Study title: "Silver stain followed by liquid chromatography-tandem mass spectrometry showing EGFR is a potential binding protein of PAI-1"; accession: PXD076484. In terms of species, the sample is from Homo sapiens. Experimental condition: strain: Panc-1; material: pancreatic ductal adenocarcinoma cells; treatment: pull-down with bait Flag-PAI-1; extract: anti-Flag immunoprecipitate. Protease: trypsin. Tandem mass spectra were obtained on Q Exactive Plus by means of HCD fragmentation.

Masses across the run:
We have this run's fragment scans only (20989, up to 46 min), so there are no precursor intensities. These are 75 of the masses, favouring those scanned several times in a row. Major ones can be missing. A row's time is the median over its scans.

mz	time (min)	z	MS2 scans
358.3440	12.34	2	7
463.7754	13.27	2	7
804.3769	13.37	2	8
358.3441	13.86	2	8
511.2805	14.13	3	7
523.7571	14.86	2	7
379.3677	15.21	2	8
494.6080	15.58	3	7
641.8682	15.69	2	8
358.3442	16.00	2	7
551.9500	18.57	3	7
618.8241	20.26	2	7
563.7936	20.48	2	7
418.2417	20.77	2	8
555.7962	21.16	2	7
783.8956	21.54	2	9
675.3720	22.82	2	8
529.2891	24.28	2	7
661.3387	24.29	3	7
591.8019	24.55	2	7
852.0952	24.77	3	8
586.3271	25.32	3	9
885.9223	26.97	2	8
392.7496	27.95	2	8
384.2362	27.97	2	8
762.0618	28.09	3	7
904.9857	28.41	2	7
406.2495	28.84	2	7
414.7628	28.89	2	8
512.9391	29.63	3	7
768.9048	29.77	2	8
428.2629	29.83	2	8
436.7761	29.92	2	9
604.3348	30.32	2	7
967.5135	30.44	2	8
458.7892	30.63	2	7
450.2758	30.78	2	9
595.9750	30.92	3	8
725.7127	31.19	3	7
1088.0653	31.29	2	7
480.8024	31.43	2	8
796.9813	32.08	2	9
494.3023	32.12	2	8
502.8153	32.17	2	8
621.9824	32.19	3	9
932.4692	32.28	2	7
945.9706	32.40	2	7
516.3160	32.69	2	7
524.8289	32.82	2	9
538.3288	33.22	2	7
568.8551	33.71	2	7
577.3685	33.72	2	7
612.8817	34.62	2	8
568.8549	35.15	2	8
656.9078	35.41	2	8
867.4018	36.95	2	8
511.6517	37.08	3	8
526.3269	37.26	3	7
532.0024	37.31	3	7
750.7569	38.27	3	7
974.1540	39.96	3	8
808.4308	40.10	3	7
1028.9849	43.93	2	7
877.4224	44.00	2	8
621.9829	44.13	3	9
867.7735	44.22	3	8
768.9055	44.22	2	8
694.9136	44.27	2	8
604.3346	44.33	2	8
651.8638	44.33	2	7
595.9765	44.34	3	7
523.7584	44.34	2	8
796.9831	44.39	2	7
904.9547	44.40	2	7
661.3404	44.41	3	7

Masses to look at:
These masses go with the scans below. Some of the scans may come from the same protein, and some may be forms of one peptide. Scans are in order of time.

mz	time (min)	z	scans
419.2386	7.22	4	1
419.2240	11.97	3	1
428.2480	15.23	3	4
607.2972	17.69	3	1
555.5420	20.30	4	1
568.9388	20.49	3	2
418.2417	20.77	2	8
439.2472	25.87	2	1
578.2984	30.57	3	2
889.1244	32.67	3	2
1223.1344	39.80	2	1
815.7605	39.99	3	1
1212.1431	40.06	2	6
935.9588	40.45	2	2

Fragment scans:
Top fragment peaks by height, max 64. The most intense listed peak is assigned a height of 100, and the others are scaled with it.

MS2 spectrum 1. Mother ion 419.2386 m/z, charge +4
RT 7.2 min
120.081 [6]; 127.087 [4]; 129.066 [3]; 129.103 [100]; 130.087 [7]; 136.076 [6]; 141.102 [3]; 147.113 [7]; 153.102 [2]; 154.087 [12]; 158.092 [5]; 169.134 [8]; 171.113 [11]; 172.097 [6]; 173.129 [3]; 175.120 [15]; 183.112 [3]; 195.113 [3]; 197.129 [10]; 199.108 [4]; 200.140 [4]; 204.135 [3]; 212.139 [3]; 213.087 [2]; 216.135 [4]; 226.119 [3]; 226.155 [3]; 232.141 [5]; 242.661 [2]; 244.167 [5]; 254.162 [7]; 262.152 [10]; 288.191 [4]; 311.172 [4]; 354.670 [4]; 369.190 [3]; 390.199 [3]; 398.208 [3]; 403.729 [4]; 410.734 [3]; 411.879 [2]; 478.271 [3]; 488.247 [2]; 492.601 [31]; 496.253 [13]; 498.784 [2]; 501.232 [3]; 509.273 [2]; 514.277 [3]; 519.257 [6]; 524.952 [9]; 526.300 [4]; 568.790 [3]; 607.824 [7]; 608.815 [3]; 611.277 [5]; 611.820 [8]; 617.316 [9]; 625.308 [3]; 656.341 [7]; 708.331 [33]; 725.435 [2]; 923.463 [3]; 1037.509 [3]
Rank 1: IKAKPVNSKPDSAYR
ID confidence: near certain, 99%
Peaks accounted for:
120.081 [6] none; 127.087 [4] none; 129.066 [3] none; 129.103 [100] none; 130.087 [7] none; 136.076 [6] imm. Y; 141.102 [3] none; 147.113 [7] none; 153.102 [2] none; 154.087 [12] none; 158.092 [5] y1-NH3; 169.134 [8] none; 171.113 [11] none; 172.097 [6] none; 173.129 [3] none; 175.120 [15] y1; 183.112 [3] none; 195.113 [3] none; 197.129 [10] none; 199.108 [4] none; 200.140 [4] none; 204.135 [3] none; 212.139 [3] none; 213.087 [2] none; 216.135 [4] none; 226.119 [3] none; 226.155 [3] none; 232.141 [5] none; 242.661 [2] none; 244.167 [5] none; 254.162 [7] none; 262.152 [10] none; 288.191 [4] none; 311.172 [4] internal PVN; 354.670 [4] y6++; 369.190 [3] none; 390.199 [3] none; 398.208 [3] internal PVNS; 403.729 [4] none; 410.734 [3] none; 411.879 [2] y11+++; 478.271 [3] none; 488.247 [2] none; 492.601 [31] none; 496.253 [13] y4; 498.784 [2] none; 501.232 [3] none; 509.273 [2] none; 514.277 [3] none; 519.257 [6] y9++; 524.952 [9] none; 526.300 [4] internal PVNSK; 568.790 [3] y10++; 607.824 [7] none; 608.815 [3] none; 611.277 [5] y5; 611.820 [8] none; 617.316 [9] y11++; 625.308 [3] none; 656.341 [7] none; 708.331 [33] y6; 725.435 [2] none; 923.463 [3] y8; 1037.509 [3] y9

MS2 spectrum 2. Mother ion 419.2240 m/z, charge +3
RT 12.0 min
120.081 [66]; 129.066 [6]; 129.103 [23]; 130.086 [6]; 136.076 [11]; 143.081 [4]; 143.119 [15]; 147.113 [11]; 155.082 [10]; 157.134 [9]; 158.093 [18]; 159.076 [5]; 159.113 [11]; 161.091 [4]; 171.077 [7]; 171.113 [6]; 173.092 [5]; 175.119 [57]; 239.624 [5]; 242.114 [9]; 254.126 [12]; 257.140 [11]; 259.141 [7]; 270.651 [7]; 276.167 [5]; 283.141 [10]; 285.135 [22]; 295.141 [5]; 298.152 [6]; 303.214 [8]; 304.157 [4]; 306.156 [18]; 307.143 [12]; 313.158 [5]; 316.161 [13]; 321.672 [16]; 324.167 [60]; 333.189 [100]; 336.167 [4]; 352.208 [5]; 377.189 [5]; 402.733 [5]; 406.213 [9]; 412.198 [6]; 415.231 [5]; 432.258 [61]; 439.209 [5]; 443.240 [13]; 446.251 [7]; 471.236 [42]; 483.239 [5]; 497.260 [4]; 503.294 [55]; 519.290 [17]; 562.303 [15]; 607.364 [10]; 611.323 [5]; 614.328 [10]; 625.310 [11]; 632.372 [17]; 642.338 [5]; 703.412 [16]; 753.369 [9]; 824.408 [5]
Rank 1: SVHFPGQAVGTR
ID confidence: near certain, 99%
Peaks accounted for:
120.081 [66] imm. F; 129.066 [6] none; 129.103 [23] none; 130.086 [6] none; 136.076 [11] none; 143.081 [4] none; 143.119 [15] internal AV-CO; 147.113 [11] none; 155.082 [10] internal PG; 157.134 [9] none; 158.093 [18] y1-NH3; 159.076 [5] internal GT; 159.113 [11] a2; 161.091 [4] none; 171.077 [7] none; 171.113 [6] internal AV; 173.092 [5] none; 175.119 [57] y1; 239.624 [5] none; 242.114 [9] none; 254.126 [12] none; 257.140 [11] internal HF-CO; 259.141 [7] y2-NH3; 270.651 [7] none; 276.167 [5] y2; 283.141 [10] internal PGQ; 285.135 [22] internal HF; 295.141 [5] none; 298.152 [6] none; 303.214 [8] none; 304.157 [4] b6-H2O++; 306.156 [18] b3-H2O; 307.143 [12] none; 313.158 [5] b6++; 316.161 [13] y3-NH3; 321.672 [16] none; 324.167 [60] b3; 333.189 [100] y3; 336.167 [4] none; 352.208 [5] none; 377.189 [5] b7++; 402.733 [5] none; 406.213 [9] none; 412.198 [6] none; 415.231 [5] y4-NH3; 432.258 [61] y4; 439.209 [5] internal HFPG; 443.240 [13] a4; 446.251 [7] none; 471.236 [42] b4; 483.239 [5] none; 497.260 [4] none; 503.294 [55] y5; 519.290 [17] none; 562.303 [15] none; 607.364 [10] none; 611.323 [5] none; 614.328 [10] y6-NH3; 625.310 [11] b6; 632.372 [17] none; 642.338 [5] none; 703.412 [16] none; 753.369 [9] b7; 824.408 [5] b8

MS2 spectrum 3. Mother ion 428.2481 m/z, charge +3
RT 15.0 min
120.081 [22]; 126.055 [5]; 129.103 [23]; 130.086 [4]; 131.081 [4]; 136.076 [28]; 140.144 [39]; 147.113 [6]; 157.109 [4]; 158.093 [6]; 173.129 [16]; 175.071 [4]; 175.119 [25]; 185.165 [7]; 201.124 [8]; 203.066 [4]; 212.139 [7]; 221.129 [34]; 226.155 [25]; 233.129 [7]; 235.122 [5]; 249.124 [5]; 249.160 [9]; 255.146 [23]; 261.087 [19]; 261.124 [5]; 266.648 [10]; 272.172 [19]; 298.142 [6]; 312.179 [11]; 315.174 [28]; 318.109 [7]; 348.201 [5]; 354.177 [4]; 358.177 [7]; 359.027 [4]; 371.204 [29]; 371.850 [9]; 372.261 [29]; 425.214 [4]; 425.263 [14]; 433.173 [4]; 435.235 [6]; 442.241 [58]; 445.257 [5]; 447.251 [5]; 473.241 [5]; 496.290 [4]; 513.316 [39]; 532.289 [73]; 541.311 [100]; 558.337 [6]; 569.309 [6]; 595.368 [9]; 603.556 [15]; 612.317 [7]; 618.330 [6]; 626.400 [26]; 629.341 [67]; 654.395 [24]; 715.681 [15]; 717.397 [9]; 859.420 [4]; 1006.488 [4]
Rank 1: YILPTHIQAAR
ID confidence: near certain, 99%
Peaks accounted for:
120.081 [22] none; 126.055 [5] none; 129.103 [23] none; 130.086 [4] none; 131.081 [4] none; 136.076 [28] imm. Y; 140.144 [39] none; 147.113 [6] none; 157.109 [4] y1-H2O; 158.093 [6] y1-NH3; 173.129 [16] none; 175.071 [4] none; 175.119 [25] y1; 185.165 [7] none; 201.124 [8] none; 203.066 [4] none; 212.139 [7] none; 221.129 [34] none; 226.155 [25] none; 233.129 [7] none; 235.122 [5] none; 249.124 [5] none; 249.160 [9] a2; 255.146 [23] none; 261.087 [19] none; 261.124 [5] none; 266.648 [10] none; 272.172 [19] none; 298.142 [6] none; 312.179 [11] none; 315.174 [28] none; 318.109 [7] none; 348.201 [5] y6++; 354.177 [4] none; 358.177 [7] none; 359.027 [4] none; 371.204 [29] none; 371.850 [9] none; 372.261 [29] none; 425.214 [4] none; 425.263 [14] none; 433.173 [4] none; 435.235 [6] none; 442.241 [58] none; 445.257 [5] y4; 447.251 [5] y8++; 473.241 [5] none; 496.290 [4] none; 513.316 [39] none; 532.289 [73] none; 541.311 [100] y5-NH3; 558.337 [6] y5; 569.309 [6] none; 595.368 [9] none; 603.556 [15] none; 612.317 [7] none; 618.330 [6] none; 626.400 [26] none; 629.341 [67] none; 654.395 [24] none; 715.681 [15] none; 717.397 [9] none; 859.420 [4] none; 1006.488 [4] none

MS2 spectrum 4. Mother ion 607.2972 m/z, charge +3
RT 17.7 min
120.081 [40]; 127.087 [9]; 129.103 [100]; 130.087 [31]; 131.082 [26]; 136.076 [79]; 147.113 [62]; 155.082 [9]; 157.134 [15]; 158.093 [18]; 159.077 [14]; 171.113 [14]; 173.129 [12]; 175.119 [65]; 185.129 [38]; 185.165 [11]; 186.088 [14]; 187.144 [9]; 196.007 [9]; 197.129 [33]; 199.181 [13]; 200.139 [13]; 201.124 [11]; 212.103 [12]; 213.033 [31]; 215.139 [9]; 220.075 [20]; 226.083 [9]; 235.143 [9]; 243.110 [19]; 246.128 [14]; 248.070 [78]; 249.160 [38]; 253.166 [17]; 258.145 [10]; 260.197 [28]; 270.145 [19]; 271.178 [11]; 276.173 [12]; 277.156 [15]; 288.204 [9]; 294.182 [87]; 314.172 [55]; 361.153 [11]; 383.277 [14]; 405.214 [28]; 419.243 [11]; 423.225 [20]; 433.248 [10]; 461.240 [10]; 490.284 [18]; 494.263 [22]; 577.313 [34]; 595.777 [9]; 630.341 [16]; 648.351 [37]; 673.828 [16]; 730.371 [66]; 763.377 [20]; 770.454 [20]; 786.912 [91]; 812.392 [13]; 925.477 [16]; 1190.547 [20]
Rank 1: SC[Carbamidomethyl]ILRPGGSEDASAMLR
ID confidence: near certain, 99%
Peaks accounted for:
120.081 [40] none; 127.087 [9] none; 129.103 [100] none; 130.087 [31] none; 131.082 [26] none; 136.076 [79] none; 147.113 [62] none; 155.082 [9] none; 157.134 [15] none; 158.093 [18] y1-NH3; 159.077 [14] none; 171.113 [14] none; 173.129 [12] none; 175.119 [65] y1; 185.129 [38] none; 185.165 [11] none; 186.088 [14] none; 187.144 [9] none; 196.007 [9] none; 197.129 [33] none; 199.181 [13] none; 200.139 [13] none; 201.124 [11] none; 212.103 [12] internal PGG; 213.033 [31] none; 215.139 [9] none; 220.075 [20] a2; 226.083 [9] none; 235.143 [9] none; 243.110 [19] none; 246.128 [14] none; 248.070 [78] b2; 249.160 [38] none; 253.166 [17] none; 258.145 [10] none; 260.197 [28] none; 270.145 [19] none; 271.178 [11] y2-NH3; 276.173 [12] none; 277.156 [15] none; 288.204 [9] y2; 294.182 [87] none; 314.172 [55] none; 361.153 [11] b3; 383.277 [14] internal ILR; 405.214 [28] none; 419.243 [11] y3; 423.225 [20] none; 433.248 [10] none; 461.240 [10] none; 490.284 [18] y4; 494.263 [22] none; 577.313 [34] y5; 595.777 [9] y12++; 630.341 [16] b5; 648.351 [37] y6; 673.828 [16] y13++; 730.371 [66] y14++; 763.377 [20] y7; 770.454 [20] none; 786.912 [91] y15++; 812.392 [13] none; 925.477 [16] none; 1190.547 [20] y12

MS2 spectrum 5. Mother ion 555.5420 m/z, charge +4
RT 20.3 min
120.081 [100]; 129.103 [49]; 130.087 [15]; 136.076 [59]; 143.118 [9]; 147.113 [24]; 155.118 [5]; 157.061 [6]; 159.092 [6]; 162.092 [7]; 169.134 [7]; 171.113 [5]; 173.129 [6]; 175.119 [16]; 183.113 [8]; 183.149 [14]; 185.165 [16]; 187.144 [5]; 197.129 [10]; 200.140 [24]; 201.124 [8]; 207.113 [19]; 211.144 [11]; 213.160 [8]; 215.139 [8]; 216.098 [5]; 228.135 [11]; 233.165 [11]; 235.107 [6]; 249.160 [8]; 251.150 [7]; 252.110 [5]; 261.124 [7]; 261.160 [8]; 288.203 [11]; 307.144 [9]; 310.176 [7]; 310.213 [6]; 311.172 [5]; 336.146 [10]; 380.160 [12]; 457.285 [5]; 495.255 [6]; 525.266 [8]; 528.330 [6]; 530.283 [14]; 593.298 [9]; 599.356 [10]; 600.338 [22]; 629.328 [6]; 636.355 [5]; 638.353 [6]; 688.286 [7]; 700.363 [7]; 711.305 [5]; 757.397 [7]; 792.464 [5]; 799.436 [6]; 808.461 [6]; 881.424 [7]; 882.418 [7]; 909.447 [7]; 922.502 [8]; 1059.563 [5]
Rank 1: SDKNNEFIVIHNGIITNYK
ID confidence: near certain, 99%
Peaks accounted for:
120.081 [100] imm. F; 129.103 [49] y1-H2O; 130.087 [15] y1-NH3; 136.076 [59] imm. Y; 143.118 [9] none; 147.113 [24] y1; 155.118 [5] none; 157.061 [6] none; 159.092 [6] none; 162.092 [7] none; 169.134 [7] none; 171.113 [5] none; 173.129 [6] none; 175.119 [16] none; 183.113 [8] none; 183.149 [14] none; 185.165 [16] none; 187.144 [5] none; 197.129 [10] none; 200.140 [24] none; 201.124 [8] none; 207.113 [19] none; 211.144 [11] none; 213.160 [8] none; 215.139 [8] none; 216.098 [5] none; 228.135 [11] none; 233.165 [11] none; 235.107 [6] none; 249.160 [8] none; 251.150 [7] none; 252.110 [5] none; 261.124 [7] none; 261.160 [8] none; 288.203 [11] none; 307.144 [9] none; 310.176 [7] y2; 310.213 [6] none; 311.172 [5] none; 336.146 [10] none; 380.160 [12] none; 457.285 [5] none; 495.255 [6] none; 525.266 [8] y4; 528.330 [6] none; 530.283 [14] y9++; 593.298 [9] none; 599.356 [10] none; 600.338 [22] none; 629.328 [6] none; 636.355 [5] y11++; 638.353 [6] y5; 688.286 [7] b6; 700.363 [7] none; 711.305 [5] none; 757.397 [7] none; 792.464 [5] none; 799.436 [6] none; 808.461 [6] y7; 881.424 [7] none; 882.418 [7] none; 909.447 [7] none; 922.502 [8] y8; 1059.563 [5] y9

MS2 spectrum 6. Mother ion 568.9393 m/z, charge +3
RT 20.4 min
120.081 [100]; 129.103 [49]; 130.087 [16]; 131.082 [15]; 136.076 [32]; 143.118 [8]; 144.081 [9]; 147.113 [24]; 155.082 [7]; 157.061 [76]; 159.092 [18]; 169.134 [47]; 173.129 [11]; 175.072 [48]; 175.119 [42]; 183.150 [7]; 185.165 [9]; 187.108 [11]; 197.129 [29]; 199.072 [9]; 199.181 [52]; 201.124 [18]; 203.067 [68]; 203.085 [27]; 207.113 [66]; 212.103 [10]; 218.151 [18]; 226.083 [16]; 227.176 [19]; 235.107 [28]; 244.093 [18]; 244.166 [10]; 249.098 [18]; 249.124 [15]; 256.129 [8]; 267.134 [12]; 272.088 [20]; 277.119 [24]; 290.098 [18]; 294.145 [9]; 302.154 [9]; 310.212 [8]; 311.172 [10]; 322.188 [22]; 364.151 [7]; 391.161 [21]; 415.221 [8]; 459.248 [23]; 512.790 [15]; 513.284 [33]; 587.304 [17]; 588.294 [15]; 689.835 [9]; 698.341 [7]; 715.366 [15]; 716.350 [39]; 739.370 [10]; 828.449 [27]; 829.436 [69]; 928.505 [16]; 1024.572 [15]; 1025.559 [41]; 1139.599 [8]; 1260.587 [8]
Rank 1: SDSFENPVLQ[Deamidated]QHFR
ID confidence: likely, 70%
Other possibilities: SDSFENPVLQQ[Deamidated]HFR [long shot, 30%]
Peaks accounted for under the best match:
120.081 [100] imm. F; 129.103 [49] none; 130.087 [16] none; 131.082 [15] none; 136.076 [32] none; 143.118 [8] none; 144.081 [9] none; 147.113 [24] none; 155.082 [7] none; 157.061 [76] none; 159.092 [18] none; 169.134 [47] none; 173.129 [11] none; 175.072 [48] a2; 175.119 [42] y1; 183.150 [7] none; 185.165 [9] none; 187.108 [11] none; 197.129 [29] none; 199.072 [9] none; 199.181 [52] none; 201.124 [18] none; 203.067 [68] b2; 203.085 [27] none; 207.113 [66] none; 212.103 [10] none; 218.151 [18] none; 226.083 [16] none; 227.176 [19] none; 235.107 [28] none; 244.093 [18] none; 244.166 [10] none; 249.098 [18] none; 249.124 [15] none; 256.129 [8] none; 267.134 [12] none; 272.088 [20] b3-H2O; 277.119 [24] none; 290.098 [18] b3; 294.145 [9] none; 302.154 [9] none; 310.212 [8] internal PVL; 311.172 [10] internal NPV; 322.188 [22] y2; 364.151 [7] internal SFE; 391.161 [21] internal FEN; 415.221 [8] y6++; 459.248 [23] y3; 512.790 [15] none; 513.284 [33] y8++; 587.304 [17] y4; 588.294 [15] none; 689.835 [9] none; 698.341 [7] none; 715.366 [15] none; 716.350 [39] y5; 739.370 [10] none; 828.449 [27] none; 829.436 [69] y6; 928.505 [16] y7; 1024.572 [15] none; 1025.559 [41] y8; 1139.599 [8] y9; 1260.587 [8] none

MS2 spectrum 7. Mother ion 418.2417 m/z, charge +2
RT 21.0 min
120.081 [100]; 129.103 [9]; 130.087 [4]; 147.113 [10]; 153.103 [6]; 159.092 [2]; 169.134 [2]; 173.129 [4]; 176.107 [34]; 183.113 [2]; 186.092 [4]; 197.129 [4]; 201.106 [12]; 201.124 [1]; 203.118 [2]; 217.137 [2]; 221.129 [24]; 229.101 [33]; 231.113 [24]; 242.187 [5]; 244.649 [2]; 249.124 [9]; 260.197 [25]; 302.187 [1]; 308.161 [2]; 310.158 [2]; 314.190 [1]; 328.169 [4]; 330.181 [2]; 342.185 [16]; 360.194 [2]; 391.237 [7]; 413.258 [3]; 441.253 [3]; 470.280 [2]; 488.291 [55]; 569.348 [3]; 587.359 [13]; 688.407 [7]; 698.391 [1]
Rank 1: FTVPMLK
ID confidence: near certain, 99%
Peaks accounted for:
120.081 [100] imm. F; 129.103 [9] y1-H2O; 130.087 [4] y1-NH3; 147.113 [10] y1; 153.103 [6] none; 159.092 [2] none; 169.134 [2] internal VP-CO; 173.129 [4] internal TV-CO; 176.107 [34] none; 183.113 [2] internal TV-H2O; 186.092 [4] none; 197.129 [4] internal VP; 201.106 [12] internal PM-CO; 201.124 [1] internal TV; 203.118 [2] none; 217.137 [2] none; 221.129 [24] a2; 229.101 [33] internal PM; 231.113 [24] b2-H2O; 242.187 [5] y2-H2O; 244.649 [2] y4++; 249.124 [9] b2; 260.197 [25] y2; 302.187 [1] none; 308.161 [2] none; 310.158 [2] none; 314.190 [1] none; 328.169 [4] internal VPM; 330.181 [2] b3-H2O; 342.185 [16] internal PML; 360.194 [2] none; 391.237 [7] y3; 413.258 [3] none; 441.253 [3] internal VPML; 470.280 [2] y4-H2O; 488.291 [55] y4; 569.348 [3] none; 587.359 [13] y5; 688.407 [7] y6; 698.391 [1] none

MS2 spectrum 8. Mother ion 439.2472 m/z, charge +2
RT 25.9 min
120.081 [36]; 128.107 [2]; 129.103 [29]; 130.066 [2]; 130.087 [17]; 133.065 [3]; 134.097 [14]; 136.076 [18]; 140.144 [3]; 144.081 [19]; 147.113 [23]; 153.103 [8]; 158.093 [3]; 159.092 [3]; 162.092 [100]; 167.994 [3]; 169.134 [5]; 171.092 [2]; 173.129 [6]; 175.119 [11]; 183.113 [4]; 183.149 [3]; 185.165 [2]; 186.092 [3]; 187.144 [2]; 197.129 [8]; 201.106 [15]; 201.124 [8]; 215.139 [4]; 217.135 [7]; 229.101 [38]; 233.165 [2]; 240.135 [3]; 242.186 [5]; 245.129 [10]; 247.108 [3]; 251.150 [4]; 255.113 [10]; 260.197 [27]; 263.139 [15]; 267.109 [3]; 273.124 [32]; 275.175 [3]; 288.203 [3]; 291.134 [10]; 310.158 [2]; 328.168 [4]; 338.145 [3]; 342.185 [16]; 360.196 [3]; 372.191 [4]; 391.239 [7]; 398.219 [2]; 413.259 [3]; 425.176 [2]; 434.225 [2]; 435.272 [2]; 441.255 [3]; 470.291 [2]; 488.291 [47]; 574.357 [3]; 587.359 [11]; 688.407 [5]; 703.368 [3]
Relative to scan 7, the neutral mass is about 42.01 Da heavier. Shared peaks include scan 7's y1, y2, y3, y4, y5 and y6. Moved by the same mass: that scan's b2 to 291.134.
Rank 1: [Acetyl]-FTVPMLK
ID confidence: very likely, 85%
Peaks accounted for:
120.081 [36] imm. F; 128.107 [2] none; 129.103 [29] y1-H2O; 130.066 [2] none; 130.087 [17] y1-NH3; 133.065 [3] none; 134.097 [14] none; 136.076 [18] none; 140.144 [3] none; 144.081 [19] none; 147.113 [23] y1; 153.103 [8] none; 158.093 [3] none; 159.092 [3] none; 162.092 [100] a1; 167.994 [3] none; 169.134 [5] internal VP-CO; 171.092 [2] none; 173.129 [6] internal TV-CO; 175.119 [11] none; 183.113 [4] internal TV-H2O; 183.149 [3] none; 185.165 [2] none; 186.092 [3] none; 187.144 [2] none; 197.129 [8] internal VP; 201.106 [15] internal PM-CO; 201.124 [8] internal TV; 215.139 [4] none; 217.135 [7] none; 229.101 [38] internal PM; 233.165 [2] none; 240.135 [3] none; 242.186 [5] y2-H2O; 245.129 [10] none; 247.108 [3] none; 251.150 [4] none; 255.113 [10] none; 260.197 [27] y2; 263.139 [15] a2; 267.109 [3] none; 273.124 [32] b2-H2O; 275.175 [3] none; 288.203 [3] none; 291.134 [10] b2; 310.158 [2] none; 328.168 [4] internal VPM; 338.145 [3] none; 342.185 [16] internal PML; 360.196 [3] none; 372.191 [4] b3-H2O; 391.239 [7] y3; 398.219 [2] none; 413.259 [3] none; 425.176 [2] none; 434.225 [2] none; 435.272 [2] none; 441.255 [3] internal VPML; 470.291 [2] none; 488.291 [47] y4; 574.357 [3] none; 587.359 [11] y5; 688.407 [5] y6; 703.368 [3] none

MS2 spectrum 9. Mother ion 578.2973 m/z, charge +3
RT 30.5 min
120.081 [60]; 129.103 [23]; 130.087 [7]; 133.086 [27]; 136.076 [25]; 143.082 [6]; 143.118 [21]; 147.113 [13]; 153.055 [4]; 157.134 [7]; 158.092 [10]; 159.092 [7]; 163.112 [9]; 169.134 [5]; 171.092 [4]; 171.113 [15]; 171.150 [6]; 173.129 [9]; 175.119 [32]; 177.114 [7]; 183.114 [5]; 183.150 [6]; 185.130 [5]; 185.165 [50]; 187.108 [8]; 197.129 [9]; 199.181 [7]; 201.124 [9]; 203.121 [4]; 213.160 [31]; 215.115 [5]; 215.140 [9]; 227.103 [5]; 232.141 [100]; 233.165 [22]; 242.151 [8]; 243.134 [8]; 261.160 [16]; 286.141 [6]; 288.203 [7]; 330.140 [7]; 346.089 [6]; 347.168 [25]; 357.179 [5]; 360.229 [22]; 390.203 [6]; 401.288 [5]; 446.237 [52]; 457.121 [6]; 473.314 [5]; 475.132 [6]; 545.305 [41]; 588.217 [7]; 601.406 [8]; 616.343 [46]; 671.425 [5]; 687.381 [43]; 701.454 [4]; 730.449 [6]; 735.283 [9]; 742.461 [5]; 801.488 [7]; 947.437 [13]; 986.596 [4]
Rank 1: VIFLEDDDVAAVVDGR
ID confidence: near certain, 99%
Peaks accounted for:
120.081 [60] imm. F; 129.103 [23] none; 130.087 [7] none; 133.086 [27] none; 136.076 [25] none; 143.082 [6] internal AA; 143.118 [21] internal VA-CO; 147.113 [13] none; 153.055 [4] none; 157.134 [7] none; 158.092 [10] y1-NH3; 159.092 [7] none; 163.112 [9] none; 169.134 [5] none; 171.092 [4] none; 171.113 [15] internal VA; 171.150 [6] none; 173.129 [9] none; 175.119 [32] y1; 177.114 [7] none; 183.114 [5] none; 183.150 [6] none; 185.130 [5] none; 185.165 [50] a2; 187.108 [8] none; 197.129 [9] none; 199.181 [7] none; 201.124 [9] none; 203.121 [4] none; 213.160 [31] b2; 215.115 [5] y2-NH3; 215.140 [9] internal LE-CO; 227.103 [5] none; 232.141 [100] y2; 233.165 [22] internal IF-CO; 242.151 [8] internal VAA; 243.134 [8] internal LE; 261.160 [16] internal IF; 286.141 [6] internal DVA; 288.203 [7] none; 330.140 [7] y3-NH3; 346.089 [6] internal DDD; 347.168 [25] y3; 357.179 [5] internal DVAA; 360.229 [22] b3; 390.203 [6] internal FLE; 401.288 [5] none; 446.237 [52] y4; 457.121 [6] none; 473.314 [5] b4; 475.132 [6] internal EDDD; 545.305 [41] y5; 588.217 [7] none; 601.406 [8] none; 616.343 [46] y6; 671.425 [5] none; 687.381 [43] y7; 701.454 [4] none; 730.449 [6] none; 735.283 [9] none; 742.461 [5] none; 801.488 [7] none; 947.437 [13] b8; 986.596 [4] none

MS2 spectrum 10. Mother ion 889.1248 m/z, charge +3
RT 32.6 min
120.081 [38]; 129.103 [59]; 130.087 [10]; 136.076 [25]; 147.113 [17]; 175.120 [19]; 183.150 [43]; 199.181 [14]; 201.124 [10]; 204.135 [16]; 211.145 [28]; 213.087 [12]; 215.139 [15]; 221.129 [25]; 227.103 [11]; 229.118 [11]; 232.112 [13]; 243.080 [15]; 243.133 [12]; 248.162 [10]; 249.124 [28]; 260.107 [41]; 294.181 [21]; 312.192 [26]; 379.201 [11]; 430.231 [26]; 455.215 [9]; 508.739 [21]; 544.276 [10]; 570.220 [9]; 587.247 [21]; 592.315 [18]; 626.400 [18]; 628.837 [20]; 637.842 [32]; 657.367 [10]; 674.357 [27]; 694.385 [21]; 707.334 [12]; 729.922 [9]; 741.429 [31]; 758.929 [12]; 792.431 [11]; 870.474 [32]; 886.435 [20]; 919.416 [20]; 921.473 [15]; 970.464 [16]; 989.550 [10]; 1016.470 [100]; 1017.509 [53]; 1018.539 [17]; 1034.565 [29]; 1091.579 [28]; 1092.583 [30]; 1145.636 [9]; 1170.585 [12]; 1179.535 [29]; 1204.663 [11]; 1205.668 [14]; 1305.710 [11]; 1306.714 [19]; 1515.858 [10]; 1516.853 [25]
Rank 1: RLGSLVDEFKELVYPPDYNPEGK
ID confidence: near certain, 99%
Peaks accounted for:
120.081 [38] imm. F; 129.103 [59] y1-H2O; 130.087 [10] y1-NH3; 136.076 [25] imm. Y; 147.113 [17] y1; 175.120 [19] none; 183.150 [43] none; 199.181 [14] none; 201.124 [10] none; 204.135 [16] y2; 211.145 [28] none; 213.087 [12] none; 215.139 [15] none; 221.129 [25] none; 227.103 [11] none; 229.118 [11] none; 232.112 [13] none; 243.080 [15] none; 243.133 [12] none; 248.162 [10] none; 249.124 [28] none; 260.107 [41] none; 294.181 [21] none; 312.192 [26] none; 379.201 [11] none; 430.231 [26] y4; 455.215 [9] none; 508.739 [21] y9++; 544.276 [10] y5; 570.220 [9] none; 587.247 [21] internal PPDYN; 592.315 [18] none; 626.400 [18] b6; 628.837 [20] b11-H2O++; 637.842 [32] b11++; 657.367 [10] none; 674.357 [27] none; 694.385 [21] b12++; 707.334 [12] y6; 729.922 [9] none; 741.429 [31] b7; 758.929 [12] none; 792.431 [11] none; 870.474 [32] b8; 886.435 [20] none; 919.416 [20] y8; 921.473 [15] none; 970.464 [16] none; 989.550 [10] none; 1016.470 [100] y9; 1017.509 [53] none; 1018.539 [17] none; 1034.565 [29] none; 1091.579 [28] none; 1092.583 [30] none; 1145.636 [9] b10; 1170.585 [12] none; 1179.535 [29] y10; 1204.663 [11] none; 1205.668 [14] none; 1305.710 [11] none; 1306.714 [19] none; 1515.858 [10] none; 1516.853 [25] none

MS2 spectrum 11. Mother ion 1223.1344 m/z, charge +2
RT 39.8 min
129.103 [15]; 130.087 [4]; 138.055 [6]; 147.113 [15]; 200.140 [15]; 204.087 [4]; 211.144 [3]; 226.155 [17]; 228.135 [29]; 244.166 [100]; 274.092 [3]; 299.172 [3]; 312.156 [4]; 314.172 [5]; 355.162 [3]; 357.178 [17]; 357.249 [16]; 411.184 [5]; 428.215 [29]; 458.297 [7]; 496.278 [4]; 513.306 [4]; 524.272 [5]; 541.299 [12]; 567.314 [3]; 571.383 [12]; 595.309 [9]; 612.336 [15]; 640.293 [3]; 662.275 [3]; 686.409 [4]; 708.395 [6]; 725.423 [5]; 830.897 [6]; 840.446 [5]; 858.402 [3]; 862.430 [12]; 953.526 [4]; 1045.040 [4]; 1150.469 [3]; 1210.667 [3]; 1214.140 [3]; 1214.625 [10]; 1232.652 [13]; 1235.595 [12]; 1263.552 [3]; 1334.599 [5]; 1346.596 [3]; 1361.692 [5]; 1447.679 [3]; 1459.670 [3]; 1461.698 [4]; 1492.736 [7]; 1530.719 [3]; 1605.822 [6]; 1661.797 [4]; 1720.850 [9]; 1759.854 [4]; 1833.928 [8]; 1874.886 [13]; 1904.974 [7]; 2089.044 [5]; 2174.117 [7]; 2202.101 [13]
Rank 1: NLEALALDLMEPEQAVDLTLPK plus a sodium ion in place of a proton (+21.982 Da), site not determined
ID confidence: very likely, 90%
Peaks accounted for:
129.103 [15] y1-H2O; 130.087 [4] y1-NH3; 138.055 [6] none; 147.113 [15] y1; 200.140 [15] a2; 204.087 [4] none; 211.144 [3] internal LP; 226.155 [17] y2-H2O; 228.135 [29] b2; 244.166 [100] y2; 274.092 [3] none; 299.172 [3] internal QAV; 312.156 [4] none; 314.172 [5] internal LEA; 355.162 [3] internal PEQ; 357.178 [17] b3; 357.249 [16] y3; 411.184 [5] b4-NH3; 428.215 [29] b4; 458.297 [7] y4; 496.278 [4] none; 513.306 [4] a5; 524.272 [5] b5-NH3; 541.299 [12] b5; 567.314 [3] none; 571.383 [12] y5; 595.309 [9] b6-NH3; 612.336 [15] b6; 640.293 [3] internal PEQAVD; 662.275 [3] none; 686.409 [4] y6; 708.395 [6] b7-NH3; 725.423 [5] b7; 830.897 [6] none; 840.446 [5] b8; 858.402 [3] none; 862.430 [12] none; 953.526 [4] b9; 1045.040 [4] y19++; 1150.469 [3] none; 1210.667 [3] y11; 1214.140 [3] precursor-H2O++; 1214.625 [10] precursor-NH3++; 1232.652 [13] none; 1235.595 [12] b11; 1263.552 [3] none; 1334.599 [5] none; 1346.596 [3] none; 1361.692 [5] y12; 1447.679 [3] none; 1459.670 [3] none; 1461.698 [4] b13; 1492.736 [7] y13; 1530.719 [3] none; 1605.822 [6] y14; 1661.797 [4] none; 1720.850 [9] y15; 1759.854 [4] b16; 1833.928 [8] y16; 1874.886 [13] b17; 1904.974 [7] y17; 2089.044 [5] none; 2174.117 [7] a20; 2202.101 [13] b20

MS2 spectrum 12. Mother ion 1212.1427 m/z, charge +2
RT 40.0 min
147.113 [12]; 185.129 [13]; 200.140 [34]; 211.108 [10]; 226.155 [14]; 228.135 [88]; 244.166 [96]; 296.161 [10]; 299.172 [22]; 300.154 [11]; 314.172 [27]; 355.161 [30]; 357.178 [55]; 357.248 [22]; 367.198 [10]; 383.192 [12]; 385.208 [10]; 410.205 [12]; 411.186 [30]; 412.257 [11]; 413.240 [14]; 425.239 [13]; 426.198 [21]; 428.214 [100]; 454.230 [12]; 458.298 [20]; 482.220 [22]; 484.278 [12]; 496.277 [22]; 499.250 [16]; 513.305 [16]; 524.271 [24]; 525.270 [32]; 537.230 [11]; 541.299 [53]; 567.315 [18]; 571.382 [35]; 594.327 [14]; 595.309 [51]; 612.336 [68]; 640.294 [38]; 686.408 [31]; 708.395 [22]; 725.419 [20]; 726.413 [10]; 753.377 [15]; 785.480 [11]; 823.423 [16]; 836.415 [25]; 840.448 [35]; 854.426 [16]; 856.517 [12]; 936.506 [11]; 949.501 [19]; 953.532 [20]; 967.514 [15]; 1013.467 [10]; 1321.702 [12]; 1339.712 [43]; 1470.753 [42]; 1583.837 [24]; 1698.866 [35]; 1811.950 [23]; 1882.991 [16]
Against scan 11, the neutral mass is about 21.98 Da lighter. Shared peaks include that scan's b8, b9, y1, y2, y3, y4, y5 and y6. Shifted by that mass: that scan's y12 to 1339.712, y13 to 1470.753, y14 to 1583.837, y15 to 1698.866, y16 to 1811.950.
Rank 1: NLEALALDLMEPEQAVDLTLPK
ID confidence: near certain, 99%
Peaks accounted for:
147.113 [12] y1; 185.129 [13] internal AL; 200.140 [34] a2; 211.108 [10] b2-NH3; 226.155 [14] y2-H2O; 228.135 [88] b2; 244.166 [96] y2; 296.161 [10] internal LEA-H2O; 299.172 [22] internal QAV; 300.154 [11] internal ALD; 314.172 [27] internal LEA; 355.161 [30] internal PEQ; 357.178 [55] b3; 357.248 [22] y3; 367.198 [10] none; 383.192 [12] none; 385.208 [10] internal EALA; 410.205 [12] b4-H2O; 411.186 [30] b4-NH3; 412.257 [11] none; 413.240 [14] internal LALD; 425.239 [13] none; 426.198 [21] internal PEQA; 428.214 [100] b4; 454.230 [12] none; 458.298 [20] y4; 482.220 [22] none; 484.278 [12] none; 496.277 [22] none; 499.250 [16] none; 513.305 [16] a5; 524.271 [24] b5-NH3; 525.270 [32] internal PEQAV; 537.230 [11] none; 541.299 [53] b5; 567.315 [18] none; 571.382 [35] y5; 594.327 [14] b6-H2O; 595.309 [51] b6-NH3; 612.336 [68] b6; 640.294 [38] internal PEQAVD; 686.408 [31] y6; 708.395 [22] b7-NH3; 725.419 [20] b7; 726.413 [10] none; 753.377 [15] none; 785.480 [11] y7; 823.423 [16] b8-NH3; 836.415 [25] none; 840.448 [35] b8; 854.426 [16] none; 856.517 [12] y8; 936.506 [11] b9-NH3; 949.501 [19] none; 953.532 [20] b9; 967.514 [15] none; 1013.467 [10] none; 1321.702 [12] y12-H2O; 1339.712 [43] y12; 1470.753 [42] y13; 1583.837 [24] y14; 1698.866 [35] y15; 1811.950 [23] y16; 1882.991 [16] y17

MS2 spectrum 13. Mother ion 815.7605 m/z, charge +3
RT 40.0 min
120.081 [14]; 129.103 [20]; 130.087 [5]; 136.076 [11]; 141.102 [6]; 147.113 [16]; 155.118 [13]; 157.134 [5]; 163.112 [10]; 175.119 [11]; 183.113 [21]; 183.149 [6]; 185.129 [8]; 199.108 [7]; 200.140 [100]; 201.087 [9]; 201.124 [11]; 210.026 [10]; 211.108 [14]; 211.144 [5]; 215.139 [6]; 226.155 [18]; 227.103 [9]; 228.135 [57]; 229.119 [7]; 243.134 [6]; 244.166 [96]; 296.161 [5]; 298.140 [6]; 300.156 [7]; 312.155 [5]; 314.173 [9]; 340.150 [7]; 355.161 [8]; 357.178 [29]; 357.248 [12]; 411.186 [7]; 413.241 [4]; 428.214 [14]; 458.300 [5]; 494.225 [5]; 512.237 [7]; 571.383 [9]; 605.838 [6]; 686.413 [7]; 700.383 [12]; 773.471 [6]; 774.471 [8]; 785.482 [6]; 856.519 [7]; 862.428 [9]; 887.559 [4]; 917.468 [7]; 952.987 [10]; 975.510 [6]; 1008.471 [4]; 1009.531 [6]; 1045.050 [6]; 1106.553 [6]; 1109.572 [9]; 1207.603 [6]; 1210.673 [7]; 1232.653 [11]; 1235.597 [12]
The same neutral mass and time as scan 11, whose b11, y2, y3, y4, y5, y6, y11 and y19++ recur. So it is probably the same peptide, although on its own this scan gives no match.
Rank 1: unknown

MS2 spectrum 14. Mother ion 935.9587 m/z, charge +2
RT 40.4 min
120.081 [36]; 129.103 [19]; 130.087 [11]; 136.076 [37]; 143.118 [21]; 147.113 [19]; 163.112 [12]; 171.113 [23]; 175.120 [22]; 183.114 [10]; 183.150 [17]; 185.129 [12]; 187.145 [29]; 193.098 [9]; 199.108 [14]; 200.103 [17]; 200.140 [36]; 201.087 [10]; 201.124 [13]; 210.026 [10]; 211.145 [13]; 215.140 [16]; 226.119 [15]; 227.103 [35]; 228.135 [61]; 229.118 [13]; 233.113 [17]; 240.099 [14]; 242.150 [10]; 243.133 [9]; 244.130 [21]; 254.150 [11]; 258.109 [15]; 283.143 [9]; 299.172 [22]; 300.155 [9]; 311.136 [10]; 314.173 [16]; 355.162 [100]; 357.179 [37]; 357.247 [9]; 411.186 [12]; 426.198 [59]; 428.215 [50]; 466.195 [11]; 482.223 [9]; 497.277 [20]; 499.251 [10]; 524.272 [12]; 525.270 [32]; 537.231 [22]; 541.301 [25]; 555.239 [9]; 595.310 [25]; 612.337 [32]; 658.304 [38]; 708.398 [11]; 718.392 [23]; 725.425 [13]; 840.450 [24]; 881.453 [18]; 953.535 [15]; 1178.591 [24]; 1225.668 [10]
Compared with scan 12, this peptide measures about 552.37 Da lighter. Recurring here: that scan's b2, b3, b4, b5, b6, b7, b8 and b9. Moved by the same mass: scan 12's y7 to 233.113 (y2 here).
Rank 1: NLEALALDLMEPEQAVD
ID confidence: near certain, 99%
Peaks accounted for:
120.081 [36] none; 129.103 [19] none; 130.087 [11] none; 136.076 [37] none; 143.118 [21] none; 147.113 [19] none; 163.112 [12] none; 171.113 [23] none; 175.120 [22] none; 183.114 [10] none; 183.150 [17] none; 185.129 [12] none; 187.145 [29] none; 193.098 [9] none; 199.108 [14] none; 200.103 [17] none; 200.140 [36] a2; 201.087 [10] none; 201.124 [13] none; 210.026 [10] none; 211.145 [13] none; 215.140 [16] none; 226.119 [15] none; 227.103 [35] none; 228.135 [61] b2; 229.118 [13] none; 233.113 [17] y2; 240.099 [14] none; 242.150 [10] none; 243.133 [9] none; 244.130 [21] none; 254.150 [11] none; 258.109 [15] none; 283.143 [9] none; 299.172 [22] internal QAV; 300.155 [9] internal ALD; 311.136 [10] none; 314.173 [16] internal LEA; 355.162 [100] internal PEQ; 357.179 [37] b3; 357.247 [9] none; 411.186 [12] b4-NH3; 426.198 [59] internal PEQA; 428.215 [50] b4; 466.195 [11] none; 482.223 [9] none; 497.277 [20] none; 499.251 [10] none; 524.272 [12] b5-NH3; 525.270 [32] internal PEQAV; 537.231 [22] none; 541.301 [25] b5; 555.239 [9] none; 595.310 [25] b6-NH3; 612.337 [32] b6; 658.304 [38] y6; 708.398 [11] b7-NH3; 718.392 [23] none; 725.425 [13] b7; 840.450 [24] b8; 881.453 [18] none; 953.535 [15] b9; 1178.591 [24] none; 1225.668 [10] none

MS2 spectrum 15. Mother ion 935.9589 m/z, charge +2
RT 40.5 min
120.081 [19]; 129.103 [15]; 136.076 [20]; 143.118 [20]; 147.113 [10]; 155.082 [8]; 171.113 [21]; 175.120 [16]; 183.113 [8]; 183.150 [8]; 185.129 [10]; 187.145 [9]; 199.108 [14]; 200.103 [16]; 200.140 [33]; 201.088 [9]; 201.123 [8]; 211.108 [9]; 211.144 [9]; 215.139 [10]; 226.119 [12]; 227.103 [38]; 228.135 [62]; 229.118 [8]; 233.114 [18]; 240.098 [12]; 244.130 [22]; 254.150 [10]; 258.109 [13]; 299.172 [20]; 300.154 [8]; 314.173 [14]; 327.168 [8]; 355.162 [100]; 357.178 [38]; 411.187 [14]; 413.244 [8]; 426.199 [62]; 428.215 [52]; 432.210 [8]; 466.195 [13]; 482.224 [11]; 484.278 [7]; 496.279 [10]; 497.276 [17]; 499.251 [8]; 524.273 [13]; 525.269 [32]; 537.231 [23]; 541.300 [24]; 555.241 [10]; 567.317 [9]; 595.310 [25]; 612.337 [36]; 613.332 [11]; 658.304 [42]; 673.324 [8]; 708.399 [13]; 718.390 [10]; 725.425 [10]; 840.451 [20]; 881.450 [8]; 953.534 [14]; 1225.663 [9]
Same precursor as scan 14 and at about the same time. The peaks in common include scan 14's b4, b5, b6, b7, b8, b9, y2 and y6.
Rank 1: NLEALALDLMEPEQAVD
ID confidence: near certain, 99%
Peaks accounted for:
120.081 [19] none; 129.103 [15] none; 136.076 [20] none; 143.118 [20] none; 147.113 [10] none; 155.082 [8] none; 171.113 [21] none; 175.120 [16] none; 183.113 [8] none; 183.150 [8] none; 185.129 [10] none; 187.145 [9] none; 199.108 [14] none; 200.103 [16] none; 200.140 [33] a2; 201.088 [9] none; 201.123 [8] none; 211.108 [9] b2-NH3; 211.144 [9] none; 215.139 [10] none; 226.119 [12] none; 227.103 [38] none; 228.135 [62] b2; 229.118 [8] none; 233.114 [18] y2; 240.098 [12] none; 244.130 [22] none; 254.150 [10] none; 258.109 [13] none; 299.172 [20] internal QAV; 300.154 [8] internal ALD; 314.173 [14] internal LEA; 327.168 [8] none; 355.162 [100] internal PEQ; 357.178 [38] b3; 411.187 [14] b4-NH3; 413.244 [8] internal LALD; 426.199 [62] internal PEQA; 428.215 [52] b4; 432.210 [8] y4; 466.195 [13] none; 482.224 [11] none; 484.278 [7] none; 496.279 [10] none; 497.276 [17] none; 499.251 [8] none; 524.273 [13] b5-NH3; 525.269 [32] internal PEQAV; 537.231 [23] none; 541.300 [24] b5; 555.241 [10] none; 567.317 [9] none; 595.310 [25] b6-NH3; 612.337 [36] b6; 613.332 [11] none; 658.304 [42] y6; 673.324 [8] none; 708.399 [13] b7-NH3; 718.390 [10] none; 725.425 [10] b7; 840.451 [20] b8; 881.450 [8] none; 953.534 [14] b9; 1225.663 [9] none

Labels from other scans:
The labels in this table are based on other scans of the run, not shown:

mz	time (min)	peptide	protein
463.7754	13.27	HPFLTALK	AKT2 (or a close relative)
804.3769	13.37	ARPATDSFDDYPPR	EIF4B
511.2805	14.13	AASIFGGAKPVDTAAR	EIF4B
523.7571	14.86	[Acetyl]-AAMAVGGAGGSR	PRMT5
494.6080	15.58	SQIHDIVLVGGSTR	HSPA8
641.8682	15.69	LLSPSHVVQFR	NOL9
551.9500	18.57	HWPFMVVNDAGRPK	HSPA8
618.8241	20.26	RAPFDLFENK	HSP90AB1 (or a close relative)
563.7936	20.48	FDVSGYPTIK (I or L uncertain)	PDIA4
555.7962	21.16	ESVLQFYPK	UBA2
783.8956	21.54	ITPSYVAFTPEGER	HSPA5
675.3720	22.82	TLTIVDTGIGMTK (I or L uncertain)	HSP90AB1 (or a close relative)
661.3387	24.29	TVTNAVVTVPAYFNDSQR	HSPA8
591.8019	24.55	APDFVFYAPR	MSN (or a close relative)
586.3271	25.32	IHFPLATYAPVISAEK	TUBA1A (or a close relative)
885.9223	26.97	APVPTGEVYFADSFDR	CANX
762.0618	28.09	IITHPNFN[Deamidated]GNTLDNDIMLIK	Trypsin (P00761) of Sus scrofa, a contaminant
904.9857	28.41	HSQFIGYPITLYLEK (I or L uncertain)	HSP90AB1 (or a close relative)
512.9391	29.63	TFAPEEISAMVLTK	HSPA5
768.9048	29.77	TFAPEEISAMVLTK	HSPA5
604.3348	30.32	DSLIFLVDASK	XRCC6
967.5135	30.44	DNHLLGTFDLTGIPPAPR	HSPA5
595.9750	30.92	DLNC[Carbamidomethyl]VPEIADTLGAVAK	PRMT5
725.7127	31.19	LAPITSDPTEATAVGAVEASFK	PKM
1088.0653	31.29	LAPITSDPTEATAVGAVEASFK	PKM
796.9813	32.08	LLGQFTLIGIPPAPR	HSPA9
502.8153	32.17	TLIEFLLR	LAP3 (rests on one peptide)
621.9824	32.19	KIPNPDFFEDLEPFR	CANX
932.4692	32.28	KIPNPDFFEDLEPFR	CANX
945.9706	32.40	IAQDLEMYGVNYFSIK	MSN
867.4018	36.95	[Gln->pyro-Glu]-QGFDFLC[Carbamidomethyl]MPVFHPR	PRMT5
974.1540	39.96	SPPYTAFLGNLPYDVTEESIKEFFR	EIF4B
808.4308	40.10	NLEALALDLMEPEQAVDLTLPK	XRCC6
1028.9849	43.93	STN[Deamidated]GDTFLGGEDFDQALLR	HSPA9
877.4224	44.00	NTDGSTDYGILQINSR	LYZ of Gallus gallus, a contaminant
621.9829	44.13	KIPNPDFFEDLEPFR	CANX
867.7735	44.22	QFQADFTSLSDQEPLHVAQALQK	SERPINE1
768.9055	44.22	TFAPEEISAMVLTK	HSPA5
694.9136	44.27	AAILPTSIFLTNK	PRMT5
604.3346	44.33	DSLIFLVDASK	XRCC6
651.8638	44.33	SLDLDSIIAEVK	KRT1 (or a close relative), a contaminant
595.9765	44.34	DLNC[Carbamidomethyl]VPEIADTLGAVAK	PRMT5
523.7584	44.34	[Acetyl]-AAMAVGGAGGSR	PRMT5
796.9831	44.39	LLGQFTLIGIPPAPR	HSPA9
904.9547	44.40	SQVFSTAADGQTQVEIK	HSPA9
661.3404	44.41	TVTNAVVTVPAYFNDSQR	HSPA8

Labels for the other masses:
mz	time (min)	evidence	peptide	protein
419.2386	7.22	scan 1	IKAKPVNSKPDSAYR	ACSL3
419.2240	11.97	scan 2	SVHFPGQAVGTR	GFPT1
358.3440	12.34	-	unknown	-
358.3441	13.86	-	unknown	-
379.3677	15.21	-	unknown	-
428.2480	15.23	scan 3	YILPTHIQAAR	CPT1A
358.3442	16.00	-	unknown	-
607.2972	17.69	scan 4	SC[Carbamidomethyl]ILRPGGSEDASAMLR	THOP1
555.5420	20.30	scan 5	SDKNNEFIVIHNGIITNYK	GFPT1
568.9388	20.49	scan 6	SDSFENPVLQ[Deamidated]QHFR (site uncertain)	XRCC6
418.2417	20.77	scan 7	FTVPMLK	XRCC6
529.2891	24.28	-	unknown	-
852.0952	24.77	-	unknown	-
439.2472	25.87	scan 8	[Acetyl]-FTVPMLK	XRCC6
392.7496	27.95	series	likely an ethoxylated polymer, in a series with steps of C2H4O	-
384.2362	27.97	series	likely an ethoxylated polymer, in a series with steps of C2H4O	-
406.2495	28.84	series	likely an ethoxylated polymer, in a series with steps of C2H4O	-
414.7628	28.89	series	likely an ethoxylated polymer, in a series with steps of C2H4O	-
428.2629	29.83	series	likely an ethoxylated polymer, in a series with steps of C2H4O	-
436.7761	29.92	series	likely an ethoxylated polymer, in a series with steps of C2H4O	-
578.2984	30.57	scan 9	VIFLEDDDVAAVVDGR	GFPT1
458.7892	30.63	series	likely an ethoxylated polymer, in a series with steps of C2H4O	-
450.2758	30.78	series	likely an ethoxylated polymer, in a series with steps of C2H4O	-
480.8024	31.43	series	likely an ethoxylated polymer, in a series with steps of C2H4O	-
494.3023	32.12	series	likely an ethoxylated polymer, in a series with steps of C2H4O	-
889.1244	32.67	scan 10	RLGSLVDEFKELVYPPDYNPEGK	XRCC6
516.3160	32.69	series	likely an ethoxylated polymer, in a series with steps of C2H4O	-
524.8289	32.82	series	likely an ethoxylated polymer, in a series with steps of C2H4O	-
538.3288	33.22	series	likely an ethoxylated polymer, in a series with steps of C2H4O	-
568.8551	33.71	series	likely an ethoxylated polymer, in a series with steps of C2H4O	-
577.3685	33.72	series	likely an ethoxylated polymer, in a series with steps of C2H4O	-
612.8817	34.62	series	likely an ethoxylated polymer, in a series with steps of C2H4O	-
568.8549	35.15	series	likely an ethoxylated polymer, in a series with steps of C2H4O	-
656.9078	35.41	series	likely an ethoxylated polymer, in a series with steps of C2H4O	-
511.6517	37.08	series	likely an ethoxylated polymer, in a series with steps of C2H4O	-
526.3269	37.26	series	likely an ethoxylated polymer, in a series with steps of C2H4O	-
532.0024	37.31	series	likely an ethoxylated polymer, in a series with steps of C2H4O	-
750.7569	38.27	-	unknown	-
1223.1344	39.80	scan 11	NLEALALDLMEPEQAVDLTLPK and a sodium ion in place of a proton (+21.982 Da), position not fixed by the fragments	XRCC6
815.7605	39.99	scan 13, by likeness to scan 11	NLEALALDLMEPEQAVDLTLPK and a sodium ion in place of a proton (+21.982 Da), position not fixed by the fragments	XRCC6
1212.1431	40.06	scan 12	NLEALALDLMEPEQAVDLTLPK	XRCC6
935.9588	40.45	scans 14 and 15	NLEALALDLMEPEQAVD	XRCC6

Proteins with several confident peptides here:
- Scans 2, 5 and 9: 3 peptides of Glutamine--fructose-6-phosphate aminotransferase [isomerizing] 1 (GFPT1, Q06210). These scans cover residues 112-130, 191-202 and 291-306 of its 699 residues.
- Scans 6, 7, 8, 10, 11, 12, 14 and 15: 5 peptides of X-ray repair cross-complementing protein 6 (XRCC6, P12956). These scans cover residues 475-510, 517-539 and 576-582 of its 609 residues.